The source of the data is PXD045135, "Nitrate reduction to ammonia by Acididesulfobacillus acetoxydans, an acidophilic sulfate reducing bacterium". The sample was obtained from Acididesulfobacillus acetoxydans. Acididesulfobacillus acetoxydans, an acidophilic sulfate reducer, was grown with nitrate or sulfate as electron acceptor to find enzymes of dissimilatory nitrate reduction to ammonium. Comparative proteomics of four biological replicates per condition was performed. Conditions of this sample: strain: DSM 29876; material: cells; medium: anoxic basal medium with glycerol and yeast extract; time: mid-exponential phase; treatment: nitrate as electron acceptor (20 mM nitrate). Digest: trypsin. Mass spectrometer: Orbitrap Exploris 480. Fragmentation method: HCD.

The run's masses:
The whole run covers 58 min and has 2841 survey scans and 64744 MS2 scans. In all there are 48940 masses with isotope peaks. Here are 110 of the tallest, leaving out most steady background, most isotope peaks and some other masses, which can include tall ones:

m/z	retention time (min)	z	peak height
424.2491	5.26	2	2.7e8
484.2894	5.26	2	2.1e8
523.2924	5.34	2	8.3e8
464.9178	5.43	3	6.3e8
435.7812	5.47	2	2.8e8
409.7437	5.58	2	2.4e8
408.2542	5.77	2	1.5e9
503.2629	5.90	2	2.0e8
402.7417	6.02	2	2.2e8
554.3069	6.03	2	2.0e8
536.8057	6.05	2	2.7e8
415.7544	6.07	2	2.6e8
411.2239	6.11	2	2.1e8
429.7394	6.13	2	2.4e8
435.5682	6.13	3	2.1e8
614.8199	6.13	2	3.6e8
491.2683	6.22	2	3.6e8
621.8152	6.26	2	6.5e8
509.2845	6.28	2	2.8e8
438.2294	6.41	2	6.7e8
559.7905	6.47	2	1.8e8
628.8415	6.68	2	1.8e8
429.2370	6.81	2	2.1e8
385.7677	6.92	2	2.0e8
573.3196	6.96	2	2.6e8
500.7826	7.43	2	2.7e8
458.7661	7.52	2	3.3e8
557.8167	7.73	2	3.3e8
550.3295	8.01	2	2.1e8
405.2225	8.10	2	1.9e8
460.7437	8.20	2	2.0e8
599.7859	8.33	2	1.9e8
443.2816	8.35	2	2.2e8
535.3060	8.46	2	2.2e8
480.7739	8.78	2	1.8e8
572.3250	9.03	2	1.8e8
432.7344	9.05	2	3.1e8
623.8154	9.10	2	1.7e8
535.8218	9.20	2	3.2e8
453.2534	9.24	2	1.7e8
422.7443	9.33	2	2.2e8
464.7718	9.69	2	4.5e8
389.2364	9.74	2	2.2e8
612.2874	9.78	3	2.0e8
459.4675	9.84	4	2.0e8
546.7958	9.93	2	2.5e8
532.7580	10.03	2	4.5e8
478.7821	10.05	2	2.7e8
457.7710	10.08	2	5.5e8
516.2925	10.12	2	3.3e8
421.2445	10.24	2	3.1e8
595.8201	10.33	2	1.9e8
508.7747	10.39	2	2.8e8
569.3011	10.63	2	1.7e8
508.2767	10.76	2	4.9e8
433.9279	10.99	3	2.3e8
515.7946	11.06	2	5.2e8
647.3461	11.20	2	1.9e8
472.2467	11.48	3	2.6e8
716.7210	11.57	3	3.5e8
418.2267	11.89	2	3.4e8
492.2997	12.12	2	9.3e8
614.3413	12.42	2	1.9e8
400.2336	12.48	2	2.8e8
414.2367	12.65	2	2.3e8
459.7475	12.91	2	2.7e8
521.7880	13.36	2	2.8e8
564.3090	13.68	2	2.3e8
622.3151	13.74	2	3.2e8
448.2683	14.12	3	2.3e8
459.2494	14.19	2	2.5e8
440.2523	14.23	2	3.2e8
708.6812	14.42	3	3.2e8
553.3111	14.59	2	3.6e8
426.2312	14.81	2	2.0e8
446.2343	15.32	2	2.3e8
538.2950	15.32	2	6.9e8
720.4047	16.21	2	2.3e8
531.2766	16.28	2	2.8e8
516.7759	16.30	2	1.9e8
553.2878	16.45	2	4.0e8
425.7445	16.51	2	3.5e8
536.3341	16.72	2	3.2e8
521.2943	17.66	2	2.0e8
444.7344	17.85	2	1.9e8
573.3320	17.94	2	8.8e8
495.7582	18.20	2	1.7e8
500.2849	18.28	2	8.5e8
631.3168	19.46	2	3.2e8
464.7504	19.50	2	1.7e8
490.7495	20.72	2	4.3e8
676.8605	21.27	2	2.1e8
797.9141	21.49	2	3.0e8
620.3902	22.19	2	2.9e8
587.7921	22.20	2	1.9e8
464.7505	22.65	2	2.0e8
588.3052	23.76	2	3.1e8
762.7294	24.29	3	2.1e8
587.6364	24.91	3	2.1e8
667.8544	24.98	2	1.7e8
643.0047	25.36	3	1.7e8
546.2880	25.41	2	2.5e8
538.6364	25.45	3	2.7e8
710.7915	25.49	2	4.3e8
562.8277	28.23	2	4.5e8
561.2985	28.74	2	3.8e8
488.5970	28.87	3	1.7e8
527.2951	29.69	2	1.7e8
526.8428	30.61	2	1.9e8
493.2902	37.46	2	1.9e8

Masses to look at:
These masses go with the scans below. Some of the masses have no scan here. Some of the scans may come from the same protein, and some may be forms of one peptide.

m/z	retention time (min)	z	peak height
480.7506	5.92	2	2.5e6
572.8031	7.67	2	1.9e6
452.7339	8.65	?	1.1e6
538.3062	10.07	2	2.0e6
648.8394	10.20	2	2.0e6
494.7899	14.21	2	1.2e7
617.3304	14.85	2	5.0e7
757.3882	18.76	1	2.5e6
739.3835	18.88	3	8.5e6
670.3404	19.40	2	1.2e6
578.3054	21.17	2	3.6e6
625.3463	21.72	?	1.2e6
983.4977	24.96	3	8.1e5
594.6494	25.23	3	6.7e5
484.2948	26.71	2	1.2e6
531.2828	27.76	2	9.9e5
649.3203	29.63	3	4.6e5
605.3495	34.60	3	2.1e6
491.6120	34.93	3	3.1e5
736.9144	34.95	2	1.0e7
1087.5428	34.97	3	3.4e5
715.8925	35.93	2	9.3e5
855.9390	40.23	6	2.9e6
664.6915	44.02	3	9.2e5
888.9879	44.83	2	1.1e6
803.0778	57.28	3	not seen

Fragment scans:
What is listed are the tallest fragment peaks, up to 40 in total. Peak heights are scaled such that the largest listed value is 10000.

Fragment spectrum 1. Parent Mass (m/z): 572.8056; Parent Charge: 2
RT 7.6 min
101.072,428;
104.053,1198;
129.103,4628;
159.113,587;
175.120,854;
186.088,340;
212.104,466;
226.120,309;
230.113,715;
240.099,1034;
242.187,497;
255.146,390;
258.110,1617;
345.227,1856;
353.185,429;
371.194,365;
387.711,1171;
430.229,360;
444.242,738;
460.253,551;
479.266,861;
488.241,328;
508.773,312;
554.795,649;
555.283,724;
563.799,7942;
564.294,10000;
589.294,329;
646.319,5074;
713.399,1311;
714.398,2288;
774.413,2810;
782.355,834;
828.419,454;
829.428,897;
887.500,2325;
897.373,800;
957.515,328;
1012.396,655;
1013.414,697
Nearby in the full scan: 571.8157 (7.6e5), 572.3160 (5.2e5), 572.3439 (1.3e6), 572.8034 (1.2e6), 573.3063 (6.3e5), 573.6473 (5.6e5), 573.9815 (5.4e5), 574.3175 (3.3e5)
Annotation:
175.120	y1
345.227	y3
460.253	y4
589.294	y5
646.319	y6
774.413	y7
387.711	y7^2
887.500	y8
508.773	y9^2
258.110	b2
371.194	b3
240.099	b2-H2O
353.185	b3-H2O
101.072	a1
230.113	a2
563.799	precursor-H2O^2
564.294	precursor-NH3^2
242.187	int. IK
Assignment: QEIKGEDGLR
Reliability: 99%

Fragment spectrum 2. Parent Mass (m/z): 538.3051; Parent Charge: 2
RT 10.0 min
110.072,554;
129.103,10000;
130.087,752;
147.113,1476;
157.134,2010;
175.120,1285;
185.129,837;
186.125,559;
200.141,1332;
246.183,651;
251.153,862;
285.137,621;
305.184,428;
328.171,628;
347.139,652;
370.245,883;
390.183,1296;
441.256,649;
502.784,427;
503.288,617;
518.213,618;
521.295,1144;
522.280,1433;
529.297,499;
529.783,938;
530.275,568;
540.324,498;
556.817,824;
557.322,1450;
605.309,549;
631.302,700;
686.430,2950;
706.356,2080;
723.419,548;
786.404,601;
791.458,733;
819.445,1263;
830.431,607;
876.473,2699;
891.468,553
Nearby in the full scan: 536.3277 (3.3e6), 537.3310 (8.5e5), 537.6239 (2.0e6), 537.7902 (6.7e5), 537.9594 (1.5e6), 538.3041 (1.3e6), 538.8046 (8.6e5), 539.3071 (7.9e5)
Annotation:
175.120	y1
605.309	y5
706.356	y6
819.445	y7
502.784	y9^2
370.245	b4
830.431	b8
529.297	precursor-H2O^2
529.783	precursor-NH3^2
Assignment: AGKLTVMEAR
Reliability: 98%

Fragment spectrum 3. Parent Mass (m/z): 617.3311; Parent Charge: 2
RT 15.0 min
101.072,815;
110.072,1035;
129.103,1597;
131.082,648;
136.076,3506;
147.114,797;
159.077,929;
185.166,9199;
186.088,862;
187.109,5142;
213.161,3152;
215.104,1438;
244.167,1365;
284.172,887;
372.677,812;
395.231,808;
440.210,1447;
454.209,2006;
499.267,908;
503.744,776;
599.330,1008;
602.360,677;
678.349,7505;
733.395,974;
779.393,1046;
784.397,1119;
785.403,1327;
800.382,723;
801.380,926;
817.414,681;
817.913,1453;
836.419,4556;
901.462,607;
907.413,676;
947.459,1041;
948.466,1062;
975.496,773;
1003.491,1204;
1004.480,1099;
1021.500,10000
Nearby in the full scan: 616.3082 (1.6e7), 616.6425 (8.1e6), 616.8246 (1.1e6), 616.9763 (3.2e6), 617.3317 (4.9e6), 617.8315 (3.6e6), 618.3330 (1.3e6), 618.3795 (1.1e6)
Annotation:
147.114	y1
395.231	y3
678.349	y6
779.393	y7
836.419	y8
1021.500	y10
213.161	b2
129.103	y1-H2O
947.459	y9-NH3
1003.491	y10-H2O
1004.480	y10-NH3
185.166	a2
131.082	int. GT-CO
159.077	int. GT
186.088	int. GQ
101.072	imm Q
948.466	y9-NH3 iso1
Assignment: VIGQGTPGETFK
Reliability: 99%

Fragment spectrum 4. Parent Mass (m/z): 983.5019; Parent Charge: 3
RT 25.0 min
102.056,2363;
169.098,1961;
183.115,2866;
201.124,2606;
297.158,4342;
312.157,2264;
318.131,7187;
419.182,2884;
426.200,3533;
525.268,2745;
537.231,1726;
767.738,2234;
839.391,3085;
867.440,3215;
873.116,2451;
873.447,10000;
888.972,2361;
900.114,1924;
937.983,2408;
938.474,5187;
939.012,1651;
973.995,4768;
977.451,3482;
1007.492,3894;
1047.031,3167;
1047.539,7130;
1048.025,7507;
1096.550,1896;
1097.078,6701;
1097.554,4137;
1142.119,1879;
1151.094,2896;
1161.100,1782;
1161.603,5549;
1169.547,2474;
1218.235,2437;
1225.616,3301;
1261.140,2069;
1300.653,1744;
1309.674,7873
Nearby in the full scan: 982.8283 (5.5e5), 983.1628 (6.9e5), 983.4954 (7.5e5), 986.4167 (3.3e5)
Annotation: no assignments
Assignment: none found

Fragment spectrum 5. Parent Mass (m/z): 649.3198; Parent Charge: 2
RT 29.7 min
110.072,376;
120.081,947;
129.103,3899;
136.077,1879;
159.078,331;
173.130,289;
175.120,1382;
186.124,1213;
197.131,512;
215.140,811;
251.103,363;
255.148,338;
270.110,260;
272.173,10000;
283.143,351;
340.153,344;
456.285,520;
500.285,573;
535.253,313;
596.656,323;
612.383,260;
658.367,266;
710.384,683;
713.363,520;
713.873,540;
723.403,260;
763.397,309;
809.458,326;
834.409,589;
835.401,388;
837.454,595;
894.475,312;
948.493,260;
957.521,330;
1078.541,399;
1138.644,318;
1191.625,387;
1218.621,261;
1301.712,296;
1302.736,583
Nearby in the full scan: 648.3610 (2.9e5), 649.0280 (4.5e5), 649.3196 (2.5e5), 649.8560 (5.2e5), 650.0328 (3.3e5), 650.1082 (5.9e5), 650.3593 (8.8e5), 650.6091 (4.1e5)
Annotation:
500.285	y5
251.103	b2
129.103	y1-H2O
120.081	imm F
136.077	imm Y
Assignment: YSFWVDPAANK
Reliability: 60%
Probable co-eluting peptide: AGLKPDQVPGDTLLLSLDHHISNR [z=4] - y1 175.120, b7 710.384, y6 763.397, y9 1078.541, y10 1191.625

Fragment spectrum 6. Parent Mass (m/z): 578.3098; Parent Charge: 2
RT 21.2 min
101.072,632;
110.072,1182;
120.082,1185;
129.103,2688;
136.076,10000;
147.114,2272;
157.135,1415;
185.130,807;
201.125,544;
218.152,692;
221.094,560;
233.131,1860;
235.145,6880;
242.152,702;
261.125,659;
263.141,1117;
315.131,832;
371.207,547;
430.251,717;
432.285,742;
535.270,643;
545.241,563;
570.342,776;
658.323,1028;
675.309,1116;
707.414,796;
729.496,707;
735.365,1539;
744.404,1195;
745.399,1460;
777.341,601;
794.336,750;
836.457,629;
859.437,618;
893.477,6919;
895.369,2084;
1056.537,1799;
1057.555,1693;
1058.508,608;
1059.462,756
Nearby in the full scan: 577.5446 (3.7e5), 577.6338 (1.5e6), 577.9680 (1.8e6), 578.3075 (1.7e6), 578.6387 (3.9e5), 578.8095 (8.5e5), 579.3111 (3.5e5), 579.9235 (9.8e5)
Annotation:
147.114	y1
218.152	y2
432.285	y4
707.414	y6
836.457	y7
893.477	y8
1056.537	y9
263.141	b2
129.103	y1-H2O
201.125	y2-NH3
235.145	a2
157.135	int. IA-CO
185.130	int. IA
221.094	int. YG
315.131	int. GEQ
101.072	imm Q
120.082	imm F
136.076	imm Y
Assignment: VYGEQFTIAK
Reliability: 99%

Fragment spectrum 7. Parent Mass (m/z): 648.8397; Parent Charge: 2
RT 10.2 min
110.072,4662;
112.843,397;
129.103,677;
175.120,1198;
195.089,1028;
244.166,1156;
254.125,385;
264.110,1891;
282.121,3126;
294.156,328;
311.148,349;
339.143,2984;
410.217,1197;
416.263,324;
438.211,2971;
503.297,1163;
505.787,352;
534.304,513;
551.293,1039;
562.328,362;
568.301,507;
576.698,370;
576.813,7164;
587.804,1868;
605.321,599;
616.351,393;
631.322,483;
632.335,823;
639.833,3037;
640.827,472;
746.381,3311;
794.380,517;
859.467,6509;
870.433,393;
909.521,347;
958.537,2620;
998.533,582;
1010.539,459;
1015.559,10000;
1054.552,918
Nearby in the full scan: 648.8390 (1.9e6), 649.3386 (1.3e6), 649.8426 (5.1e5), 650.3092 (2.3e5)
Annotation:
175.120	y1
416.263	y3
503.297	y4
632.335	y5
746.381	y6
859.467	y7
958.537	y8
1015.559	y9
576.813	y10^2
605.321	y11^2
282.121	b3
339.143	b4
438.211	b5
551.293	b6
794.380	b8
998.533	y9-NH3
568.301	y10-NH3^2
264.110	b3-H2O
254.125	a3
311.148	a4
410.217	a5
639.833	precursor-H2O^2
195.089	int. GH
294.156	int. HGV
110.072	imm H
Assignment: SGHGVLNESQIR
Reliability: 99%

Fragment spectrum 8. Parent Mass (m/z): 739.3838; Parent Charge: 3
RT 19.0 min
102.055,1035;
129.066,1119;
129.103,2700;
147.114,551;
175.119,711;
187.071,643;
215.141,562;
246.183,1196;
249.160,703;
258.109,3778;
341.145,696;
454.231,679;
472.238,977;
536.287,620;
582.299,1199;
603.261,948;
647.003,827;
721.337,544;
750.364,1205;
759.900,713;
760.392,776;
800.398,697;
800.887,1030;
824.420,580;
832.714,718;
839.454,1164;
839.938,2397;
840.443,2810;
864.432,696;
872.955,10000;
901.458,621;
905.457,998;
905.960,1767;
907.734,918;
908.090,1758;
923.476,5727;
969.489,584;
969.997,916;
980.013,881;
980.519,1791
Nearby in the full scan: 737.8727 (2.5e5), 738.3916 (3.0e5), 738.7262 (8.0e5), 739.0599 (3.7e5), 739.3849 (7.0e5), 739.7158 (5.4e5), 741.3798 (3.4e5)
Annotation:
147.114	y1
246.183	y2
759.900	y13^2
824.420	y14^2
872.955	y15^2
923.476	y16^2
980.013	y17^2
129.066	b2
258.109	b3
472.238	b5
129.103	y1-H2O
864.432	y15-NH3^2
454.231	b5-H2O
187.071	int. GE
215.141	int. IT
102.055	imm E
980.519	y17^2 iso1
Assignment: AGEITPEMETVAKRENVDVK
Reliability: 90%

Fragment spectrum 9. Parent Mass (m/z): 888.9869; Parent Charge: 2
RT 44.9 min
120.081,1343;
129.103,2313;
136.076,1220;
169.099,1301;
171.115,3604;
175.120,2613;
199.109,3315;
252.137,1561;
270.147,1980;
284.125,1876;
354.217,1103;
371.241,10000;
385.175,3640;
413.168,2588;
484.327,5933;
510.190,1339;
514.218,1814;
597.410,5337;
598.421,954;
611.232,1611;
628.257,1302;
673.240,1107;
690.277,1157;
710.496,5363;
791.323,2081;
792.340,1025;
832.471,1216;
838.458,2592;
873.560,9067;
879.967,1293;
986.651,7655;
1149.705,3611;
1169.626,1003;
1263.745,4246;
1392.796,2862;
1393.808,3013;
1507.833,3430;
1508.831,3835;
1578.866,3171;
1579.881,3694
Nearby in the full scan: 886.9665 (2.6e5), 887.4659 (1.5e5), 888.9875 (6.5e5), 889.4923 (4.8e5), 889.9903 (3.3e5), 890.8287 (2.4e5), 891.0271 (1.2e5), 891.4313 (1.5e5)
Annotation:
175.120	y1
371.241	y3
484.327	y4
597.410	y5
710.496	y6
873.560	y7
986.651	y8
1149.705	y9
1263.745	y10
1392.796	y11
1507.833	y12
1578.866	y13
838.458	y14^2
199.109	b2
270.147	b3
385.175	b4
514.218	b5
628.257	b6
791.323	b7
354.217	y3-NH3
252.137	b3-H2O
611.232	b6-NH3
171.115	a2
879.967	precursor-H2O^2
169.099	int. PA
284.125	int. PAD
413.168	int. PADE
690.277	int. PADENY
136.076	imm Y
1393.808	y11 iso1
1508.831	y12 iso1
1579.881	y13 iso1
Assignment: TPADENYLYLLLPVR
Reliability: 99%

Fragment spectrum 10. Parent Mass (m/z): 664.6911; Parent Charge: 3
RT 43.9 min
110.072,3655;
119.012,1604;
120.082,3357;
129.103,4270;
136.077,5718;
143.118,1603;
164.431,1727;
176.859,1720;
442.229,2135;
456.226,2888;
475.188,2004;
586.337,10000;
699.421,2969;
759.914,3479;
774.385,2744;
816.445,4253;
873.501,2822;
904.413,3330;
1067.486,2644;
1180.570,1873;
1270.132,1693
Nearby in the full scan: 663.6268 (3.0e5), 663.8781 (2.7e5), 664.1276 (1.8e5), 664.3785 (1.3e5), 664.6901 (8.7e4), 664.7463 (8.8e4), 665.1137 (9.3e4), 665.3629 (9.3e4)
Annotation:
586.337	y5
699.421	y6
904.413	b8
1067.486	b9
1180.570	b10
136.077	imm Y
Assignment: TPADENYLYLLLPVRTN
Reliability: 90%

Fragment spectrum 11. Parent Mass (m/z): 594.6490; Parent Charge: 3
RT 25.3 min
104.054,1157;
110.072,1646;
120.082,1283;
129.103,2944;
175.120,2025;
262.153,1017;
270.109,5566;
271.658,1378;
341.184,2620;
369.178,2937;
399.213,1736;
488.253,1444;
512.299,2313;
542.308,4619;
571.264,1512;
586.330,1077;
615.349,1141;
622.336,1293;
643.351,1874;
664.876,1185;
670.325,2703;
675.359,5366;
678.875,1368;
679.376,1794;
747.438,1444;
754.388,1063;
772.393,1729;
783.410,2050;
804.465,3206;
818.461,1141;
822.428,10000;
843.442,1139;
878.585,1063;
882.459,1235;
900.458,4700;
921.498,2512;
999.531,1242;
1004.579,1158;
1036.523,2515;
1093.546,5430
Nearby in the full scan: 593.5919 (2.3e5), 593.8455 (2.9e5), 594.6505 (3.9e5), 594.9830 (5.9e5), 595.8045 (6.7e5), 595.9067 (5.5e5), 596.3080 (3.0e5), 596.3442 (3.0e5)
Annotation:
175.120	y1
542.308	y5
271.658	y5^2
643.351	y6
772.393	y7
843.442	y8
900.458	y9
999.531	y10
571.264	b6
670.325	b7
783.410	b8
882.459	b9
754.388	y7-H2O
921.498	b10-H2O
270.109	int. GDP
369.178	int. GDPV
104.054	imm M
Assignment: MAGDPVVLVGAETPAQAR
Reliability: 99%

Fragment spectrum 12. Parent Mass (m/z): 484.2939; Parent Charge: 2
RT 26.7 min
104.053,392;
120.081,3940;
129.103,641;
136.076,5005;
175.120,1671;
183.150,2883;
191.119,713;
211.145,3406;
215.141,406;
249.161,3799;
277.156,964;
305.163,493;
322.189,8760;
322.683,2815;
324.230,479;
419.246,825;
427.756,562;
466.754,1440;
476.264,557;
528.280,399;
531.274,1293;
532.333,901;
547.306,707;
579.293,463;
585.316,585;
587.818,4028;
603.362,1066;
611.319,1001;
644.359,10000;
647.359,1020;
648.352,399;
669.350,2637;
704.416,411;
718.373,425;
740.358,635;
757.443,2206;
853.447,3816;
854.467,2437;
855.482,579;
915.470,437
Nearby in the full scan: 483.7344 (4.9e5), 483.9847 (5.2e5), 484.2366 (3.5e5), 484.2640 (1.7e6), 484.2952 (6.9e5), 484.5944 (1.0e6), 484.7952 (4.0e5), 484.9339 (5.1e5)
Annotation:
175.120	y1
419.246	y3
476.264	y4
547.306	y5
644.359	y6
322.683	y6^2
757.443	y7
427.756	y8^2
211.145	b2
324.230	b3
183.150	a2
104.053	imm M
Assignment: LPLPAGIMR
Reliability: 99%

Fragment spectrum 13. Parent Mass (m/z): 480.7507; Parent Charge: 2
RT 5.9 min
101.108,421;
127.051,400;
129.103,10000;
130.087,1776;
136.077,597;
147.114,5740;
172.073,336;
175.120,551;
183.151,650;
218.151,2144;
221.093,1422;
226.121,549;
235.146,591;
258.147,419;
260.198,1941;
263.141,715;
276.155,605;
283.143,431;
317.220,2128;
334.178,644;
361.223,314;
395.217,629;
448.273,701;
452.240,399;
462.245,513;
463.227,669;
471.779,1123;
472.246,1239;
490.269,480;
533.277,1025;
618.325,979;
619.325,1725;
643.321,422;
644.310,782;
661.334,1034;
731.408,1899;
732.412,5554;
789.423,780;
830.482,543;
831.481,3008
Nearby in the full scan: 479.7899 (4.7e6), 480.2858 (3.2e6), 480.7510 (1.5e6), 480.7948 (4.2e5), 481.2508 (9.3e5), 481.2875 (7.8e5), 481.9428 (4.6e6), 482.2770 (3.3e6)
Annotation:
147.114	y1
276.155	y2
533.277	y4
661.334	y5
789.423	y6
395.217	y6^2
452.240	y7^2
172.073	b2
129.103	y1-H2O
130.087	y1-NH3
258.147	y2-H2O
643.321	y5-H2O
644.310	y5-NH3
283.143	b3-NH3
101.108	imm K
Assignment: GNKQAWEK
Reliability: 99%
Probable co-eluting peptide: KVIQESVR [z=2] - y1 175.120, y3 361.223, y5 618.325, y6 731.408, y7 830.482

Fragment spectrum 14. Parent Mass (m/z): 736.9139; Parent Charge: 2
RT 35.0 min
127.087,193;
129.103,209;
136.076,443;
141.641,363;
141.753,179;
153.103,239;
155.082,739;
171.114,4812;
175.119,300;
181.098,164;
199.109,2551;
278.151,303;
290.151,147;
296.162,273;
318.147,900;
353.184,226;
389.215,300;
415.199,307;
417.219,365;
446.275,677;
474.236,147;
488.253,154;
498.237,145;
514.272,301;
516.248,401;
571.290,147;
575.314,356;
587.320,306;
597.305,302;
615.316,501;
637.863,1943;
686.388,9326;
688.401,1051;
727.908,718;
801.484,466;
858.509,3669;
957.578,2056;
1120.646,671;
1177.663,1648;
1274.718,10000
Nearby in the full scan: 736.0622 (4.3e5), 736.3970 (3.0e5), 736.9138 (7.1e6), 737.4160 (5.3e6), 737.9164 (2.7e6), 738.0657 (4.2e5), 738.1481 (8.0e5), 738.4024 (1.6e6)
Annotation:
175.119	y1
446.275	y4
575.314	y5
688.401	y6
801.484	y7
858.509	y8
957.578	y9
1120.646	y10
1177.663	y11
1274.718	y12
637.863	y12^2
686.388	y13^2
199.109	b2
296.162	b3
353.184	b4
516.248	b5
615.316	b6
181.098	b2-H2O
278.151	b3-H2O
498.237	b5-H2O
597.305	b6-H2O
171.114	a2
488.253	a5
587.320	a6
727.908	precursor-H2O^2
127.087	int. PG-CO
155.082	int. PG
318.147	int. PGY
415.199	int. PPGY
417.219	int. PGYV
474.236	int. PGYVG
514.272	int. PPGYV
571.290	int. PPGYVG
136.076	imm Y
Assignment: TPPGYVGILEGITR
Reliability: 99%

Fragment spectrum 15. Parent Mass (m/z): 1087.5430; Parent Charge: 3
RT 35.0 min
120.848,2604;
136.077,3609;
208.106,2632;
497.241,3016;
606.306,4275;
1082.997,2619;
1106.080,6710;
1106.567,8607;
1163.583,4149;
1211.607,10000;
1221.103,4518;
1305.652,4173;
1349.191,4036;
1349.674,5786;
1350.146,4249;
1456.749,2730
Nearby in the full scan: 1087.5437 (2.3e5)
Annotation:
1211.607	y10
606.306	y10^2
1106.567	y20^2
1163.583	y21^2
1221.103	y22^2
1349.674	y25^2
136.077	imm Y
Assignment: LAYSQSGIDNPN(+0.98)GLDFSGIVPSKTMSEIYR
Reliability: 45%
Close rivals: LAYSQSGIDN(+0.98)PNGLDFSGIVPSKTMSEIYR (5%)

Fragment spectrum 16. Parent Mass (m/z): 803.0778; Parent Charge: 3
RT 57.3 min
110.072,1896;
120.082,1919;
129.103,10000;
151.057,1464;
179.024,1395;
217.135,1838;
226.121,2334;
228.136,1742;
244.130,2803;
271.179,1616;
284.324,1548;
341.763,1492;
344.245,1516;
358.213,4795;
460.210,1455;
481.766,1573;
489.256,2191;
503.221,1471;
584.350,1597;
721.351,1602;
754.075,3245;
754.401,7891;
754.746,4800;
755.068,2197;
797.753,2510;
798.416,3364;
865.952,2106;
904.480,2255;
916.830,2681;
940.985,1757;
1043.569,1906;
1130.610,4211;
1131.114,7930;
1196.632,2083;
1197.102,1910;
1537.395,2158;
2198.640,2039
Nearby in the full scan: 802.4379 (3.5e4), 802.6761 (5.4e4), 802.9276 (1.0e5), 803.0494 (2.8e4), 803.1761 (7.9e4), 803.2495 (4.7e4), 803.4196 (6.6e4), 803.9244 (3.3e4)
Annotation: no assignments
Assignment: no peptide assigned

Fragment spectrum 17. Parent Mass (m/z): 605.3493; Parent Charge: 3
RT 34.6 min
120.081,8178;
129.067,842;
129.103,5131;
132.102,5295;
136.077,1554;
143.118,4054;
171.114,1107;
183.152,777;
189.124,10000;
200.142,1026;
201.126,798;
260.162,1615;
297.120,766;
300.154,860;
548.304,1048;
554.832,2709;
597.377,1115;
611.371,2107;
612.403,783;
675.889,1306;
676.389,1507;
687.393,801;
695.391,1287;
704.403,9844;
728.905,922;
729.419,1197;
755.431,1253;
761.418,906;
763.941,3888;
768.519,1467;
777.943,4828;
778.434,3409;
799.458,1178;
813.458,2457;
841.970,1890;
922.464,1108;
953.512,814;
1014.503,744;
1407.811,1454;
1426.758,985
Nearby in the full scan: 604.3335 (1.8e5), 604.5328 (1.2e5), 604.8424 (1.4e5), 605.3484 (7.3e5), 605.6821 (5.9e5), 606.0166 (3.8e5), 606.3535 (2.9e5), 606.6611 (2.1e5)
Annotation:
132.102	y1
189.124	y2
260.162	y3
200.142	b2
612.403	b6
768.519	b7
554.832	b11^2
611.371	b12^2
675.889	b13^2
1407.811	b14
704.403	b14^2
777.943	b15^2
813.458	b16^2
841.970	b17^2
171.114	y2-H2O
695.391	b14-H2O^2
129.067	int. AG
201.126	int. VT
120.081	imm F
676.389	b13^2 iso1
Assignment: KAVVTLRPGDAIEGFAGL
Reliability: 99%

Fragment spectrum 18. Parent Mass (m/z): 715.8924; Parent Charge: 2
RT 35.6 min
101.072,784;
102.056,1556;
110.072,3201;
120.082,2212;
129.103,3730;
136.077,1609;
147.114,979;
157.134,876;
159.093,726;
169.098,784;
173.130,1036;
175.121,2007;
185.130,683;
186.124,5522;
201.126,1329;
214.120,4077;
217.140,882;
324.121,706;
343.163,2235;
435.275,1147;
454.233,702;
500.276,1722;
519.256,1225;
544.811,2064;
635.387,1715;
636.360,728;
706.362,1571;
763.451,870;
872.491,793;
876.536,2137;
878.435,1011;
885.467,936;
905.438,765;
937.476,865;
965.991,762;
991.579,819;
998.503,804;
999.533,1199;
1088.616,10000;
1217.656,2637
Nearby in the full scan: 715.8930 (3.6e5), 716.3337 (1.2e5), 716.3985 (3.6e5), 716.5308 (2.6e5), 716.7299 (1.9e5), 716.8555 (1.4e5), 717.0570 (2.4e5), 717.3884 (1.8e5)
Annotation:
175.121	y1
435.275	y3
635.387	y5
763.451	y6
876.536	y7
1088.616	y9
544.811	y9^2
1217.656	y10
214.120	b2
343.163	b3
186.124	a2
173.130	int. SI-CO
201.126	int. SI
454.233	int. PDLQ
101.072	imm Q
102.056	imm E
120.082	imm F
Assignment: NVEPDLQSIFLR
Reliability: 99%

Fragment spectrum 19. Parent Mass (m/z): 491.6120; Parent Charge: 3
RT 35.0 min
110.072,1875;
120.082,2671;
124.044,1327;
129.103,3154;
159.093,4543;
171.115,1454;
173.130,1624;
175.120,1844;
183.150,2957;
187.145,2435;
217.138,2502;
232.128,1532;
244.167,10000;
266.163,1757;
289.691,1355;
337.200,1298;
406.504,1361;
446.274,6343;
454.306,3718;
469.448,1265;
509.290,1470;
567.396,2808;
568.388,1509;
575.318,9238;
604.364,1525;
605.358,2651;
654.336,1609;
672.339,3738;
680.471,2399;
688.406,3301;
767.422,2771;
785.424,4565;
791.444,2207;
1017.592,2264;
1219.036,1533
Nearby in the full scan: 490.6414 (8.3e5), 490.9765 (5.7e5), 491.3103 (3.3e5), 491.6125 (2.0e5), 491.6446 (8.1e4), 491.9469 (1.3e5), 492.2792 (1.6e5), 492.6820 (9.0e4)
Same neutral mass as scan 14, in a different charge state and at about the same time. Shared peaks include scan 14's y1, y4, y5 and y6.
Annotation:
175.120	y1
446.274	y4
575.318	y5
688.406	y6
672.339	b7
785.424	b8
171.115	a2
Assignment: TPPGYVGILEGITR
Reliability: 90%

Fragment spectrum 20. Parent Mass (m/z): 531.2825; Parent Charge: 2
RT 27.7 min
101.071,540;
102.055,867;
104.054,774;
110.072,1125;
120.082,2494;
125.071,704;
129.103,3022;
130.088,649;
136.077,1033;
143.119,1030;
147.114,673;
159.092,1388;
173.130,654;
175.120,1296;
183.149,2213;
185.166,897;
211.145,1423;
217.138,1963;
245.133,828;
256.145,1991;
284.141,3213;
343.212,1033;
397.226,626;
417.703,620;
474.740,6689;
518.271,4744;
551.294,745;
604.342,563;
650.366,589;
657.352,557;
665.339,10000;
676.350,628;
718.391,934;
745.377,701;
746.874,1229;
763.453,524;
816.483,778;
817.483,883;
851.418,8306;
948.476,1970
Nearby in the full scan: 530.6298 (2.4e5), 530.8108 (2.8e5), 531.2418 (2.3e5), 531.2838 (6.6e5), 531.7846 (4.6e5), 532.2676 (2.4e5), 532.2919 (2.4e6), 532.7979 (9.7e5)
Annotation:
175.120	y1
518.271	y5
665.339	y6
851.418	y7
948.476	y8
474.740	y8^2
211.145	b2
397.226	b3
417.703	y7-NH3^2
183.149	a2
256.145	int. PW-CO
284.141	int. PW
101.071	imm Q
120.082	imm F
159.092	imm W
Assignment: LPWFSAGQR
Reliability: 99%

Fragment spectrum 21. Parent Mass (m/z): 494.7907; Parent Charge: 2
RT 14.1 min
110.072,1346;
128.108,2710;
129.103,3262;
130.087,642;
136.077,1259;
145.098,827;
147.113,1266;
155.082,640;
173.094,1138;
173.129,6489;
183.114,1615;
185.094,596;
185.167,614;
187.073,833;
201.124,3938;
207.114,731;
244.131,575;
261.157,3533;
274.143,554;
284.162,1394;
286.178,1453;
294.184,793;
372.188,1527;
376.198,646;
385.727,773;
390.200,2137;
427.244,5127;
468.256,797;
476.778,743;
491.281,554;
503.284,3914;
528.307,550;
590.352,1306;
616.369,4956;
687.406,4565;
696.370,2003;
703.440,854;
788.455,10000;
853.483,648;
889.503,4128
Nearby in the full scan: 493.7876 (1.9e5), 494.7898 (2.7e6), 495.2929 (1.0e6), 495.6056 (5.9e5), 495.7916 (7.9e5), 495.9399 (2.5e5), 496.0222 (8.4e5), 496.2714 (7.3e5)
Annotation:
147.113	y1
261.157	y2
390.200	y3
503.284	y4
616.369	y5
687.406	y6
788.455	y7
889.503	y8
201.124	b2
129.103	y1-H2O
130.087	y1-NH3
244.131	y2-NH3
372.188	y3-H2O
385.727	y7-H2O^2
183.114	b2-H2O
284.162	b3-H2O
173.129	a2
145.098	int. TA-CO
155.082	int. TA-H2O
173.094	int. TA
274.143	int. TTA
286.178	int. TAL
Assignment: VTTALLENK
Reliability: 99%

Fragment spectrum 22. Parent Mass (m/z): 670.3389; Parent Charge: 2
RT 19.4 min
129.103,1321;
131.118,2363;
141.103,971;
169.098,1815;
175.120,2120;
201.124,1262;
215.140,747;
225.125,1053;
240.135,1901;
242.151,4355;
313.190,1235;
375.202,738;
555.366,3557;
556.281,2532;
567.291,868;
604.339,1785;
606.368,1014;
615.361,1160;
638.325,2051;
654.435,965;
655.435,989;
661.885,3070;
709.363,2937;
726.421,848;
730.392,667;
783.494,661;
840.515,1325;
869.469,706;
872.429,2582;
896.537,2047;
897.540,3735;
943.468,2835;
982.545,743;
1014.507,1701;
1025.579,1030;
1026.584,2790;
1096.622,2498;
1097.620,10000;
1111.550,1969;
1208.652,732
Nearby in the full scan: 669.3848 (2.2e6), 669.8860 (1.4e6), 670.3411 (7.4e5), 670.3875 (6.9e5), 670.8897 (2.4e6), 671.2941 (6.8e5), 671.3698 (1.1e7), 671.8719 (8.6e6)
Annotation:
175.120	y1
567.291	y5
638.325	y6
709.363	y7
872.429	y8
943.468	y9
1014.507	y10
1111.550	y11
556.281	y11^2
201.124	a2
240.135	int. PAA
Assignment: EVPAAYAASAAYR
Reliability: 99%
Probable co-eluting peptide: IQAEGGQVPALVR [z=2] - b2 242.151, b3 313.190, y5 555.366, y6 654.435, y9 896.537, y10 1025.579, y11 1096.622

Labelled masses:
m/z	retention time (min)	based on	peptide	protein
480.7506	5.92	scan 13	GNKQAWEK	Phosphomethylpyrimidine synthase (A0A8S0Y1Z0)
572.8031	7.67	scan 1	QEIKGEDGLR	Amino acid synthesis, putative (A0A8S0XB63)
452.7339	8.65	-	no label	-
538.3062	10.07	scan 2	AGKLTVMEAR	Aldehyde oxidase and xanthine dehydrogenase, a/b hammerhead domain protein (A0A8S0W9Y3)
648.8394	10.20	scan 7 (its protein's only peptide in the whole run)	SGHGVLNESQIR	RmlC-like jelly roll fold (A0A8S0X5S4) (rests on one peptide)
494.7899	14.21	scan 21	VTTALLENK	UPF0251 protein DEACI_1021 (A0A8S0W262)
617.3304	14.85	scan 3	VIGQGTPGETFK	ilvE
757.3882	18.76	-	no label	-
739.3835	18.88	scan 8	AGEITPEMETVAKRENVDVK	Phosphomethylpyrimidine synthase (A0A8S0Y1Z0)
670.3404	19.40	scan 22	EVPAAYAASAAYR	Competence protein A (A0A8S0W3E8)
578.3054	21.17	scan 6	VYGEQFTIAK	Ig-like domain from next to BRCA1 protein (A0A8S0XA84)
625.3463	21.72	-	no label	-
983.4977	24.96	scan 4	no label	-
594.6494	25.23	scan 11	MAGDPVVLVGAETPAQAR	Aldehyde oxidase and xanthine dehydrogenase, a/b hammerhead domain protein (A0A8S0W9Y3)
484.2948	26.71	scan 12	LPLPAGIMR	Competence protein A (A0A8S0W3E8)
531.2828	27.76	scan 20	LPWFSAGQR	Competence protein A (A0A8S0W3E8)
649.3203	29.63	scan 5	YSFWVDPAANK (uncertain)	rplW, if the peptide is right
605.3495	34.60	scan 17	KAVVTLRPGDAIEGFAGL	rplW
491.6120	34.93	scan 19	TPPGYVGILEGITR	ilvE
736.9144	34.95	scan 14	TPPGYVGILEGITR	ilvE
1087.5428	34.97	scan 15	LAYSQSGIDNPN(+0.98)GLDFSGIVPSKTMSEIYR (only a guess)	Beta sliding clamp (A0A8S0VVM9), if the peptide is right
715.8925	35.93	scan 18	NVEPDLQSIFLR	Beta sliding clamp (A0A8S0VVM9)
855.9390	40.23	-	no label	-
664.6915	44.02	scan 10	TPADENYLYLLLPVRTN	Beta sliding clamp (A0A8S0VVM9)
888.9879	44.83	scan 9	TPADENYLYLLLPVR	Beta sliding clamp (A0A8S0VVM9)
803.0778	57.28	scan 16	no label	-

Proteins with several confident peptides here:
- Scans 2 and 11: 2 peptides of Aldehyde oxidase and xanthine dehydrogenase, a/b hammerhead domain protein (DEACI_0281, A0A8S0W9Y3). These scans cover residues 97-114 and 296-305 of its 425 residues.
- Scans 3, 14 and 19: 2 peptides of Branched-chain-amino-acid aminotransferase (ilvE, A0A8S0WG78). These scans cover residues 200-213 and 262-273 of its 292 residues.
- Scans 8 and 13: 2 peptides of Phosphomethylpyrimidine synthase (DEACI_0775, A0A8S0Y1Z0). These scans cover residues 12-31 and 364-371 of its 429 residues.
- Scans 9, 10 and 18: 3 peptides of Beta sliding clamp (DEACI_0452, A0A8S0VVM9). These scans cover residues 25-36 and 352-368 of its 368 residues. Scan 15 may belong here too.
- Scans 12, 20 and 22: 3 peptides of Competence protein A (DEACI_1541, A0A8S0W3E8). These scans cover residues 36-44, 87-95 and 282-294 of its 461 residues.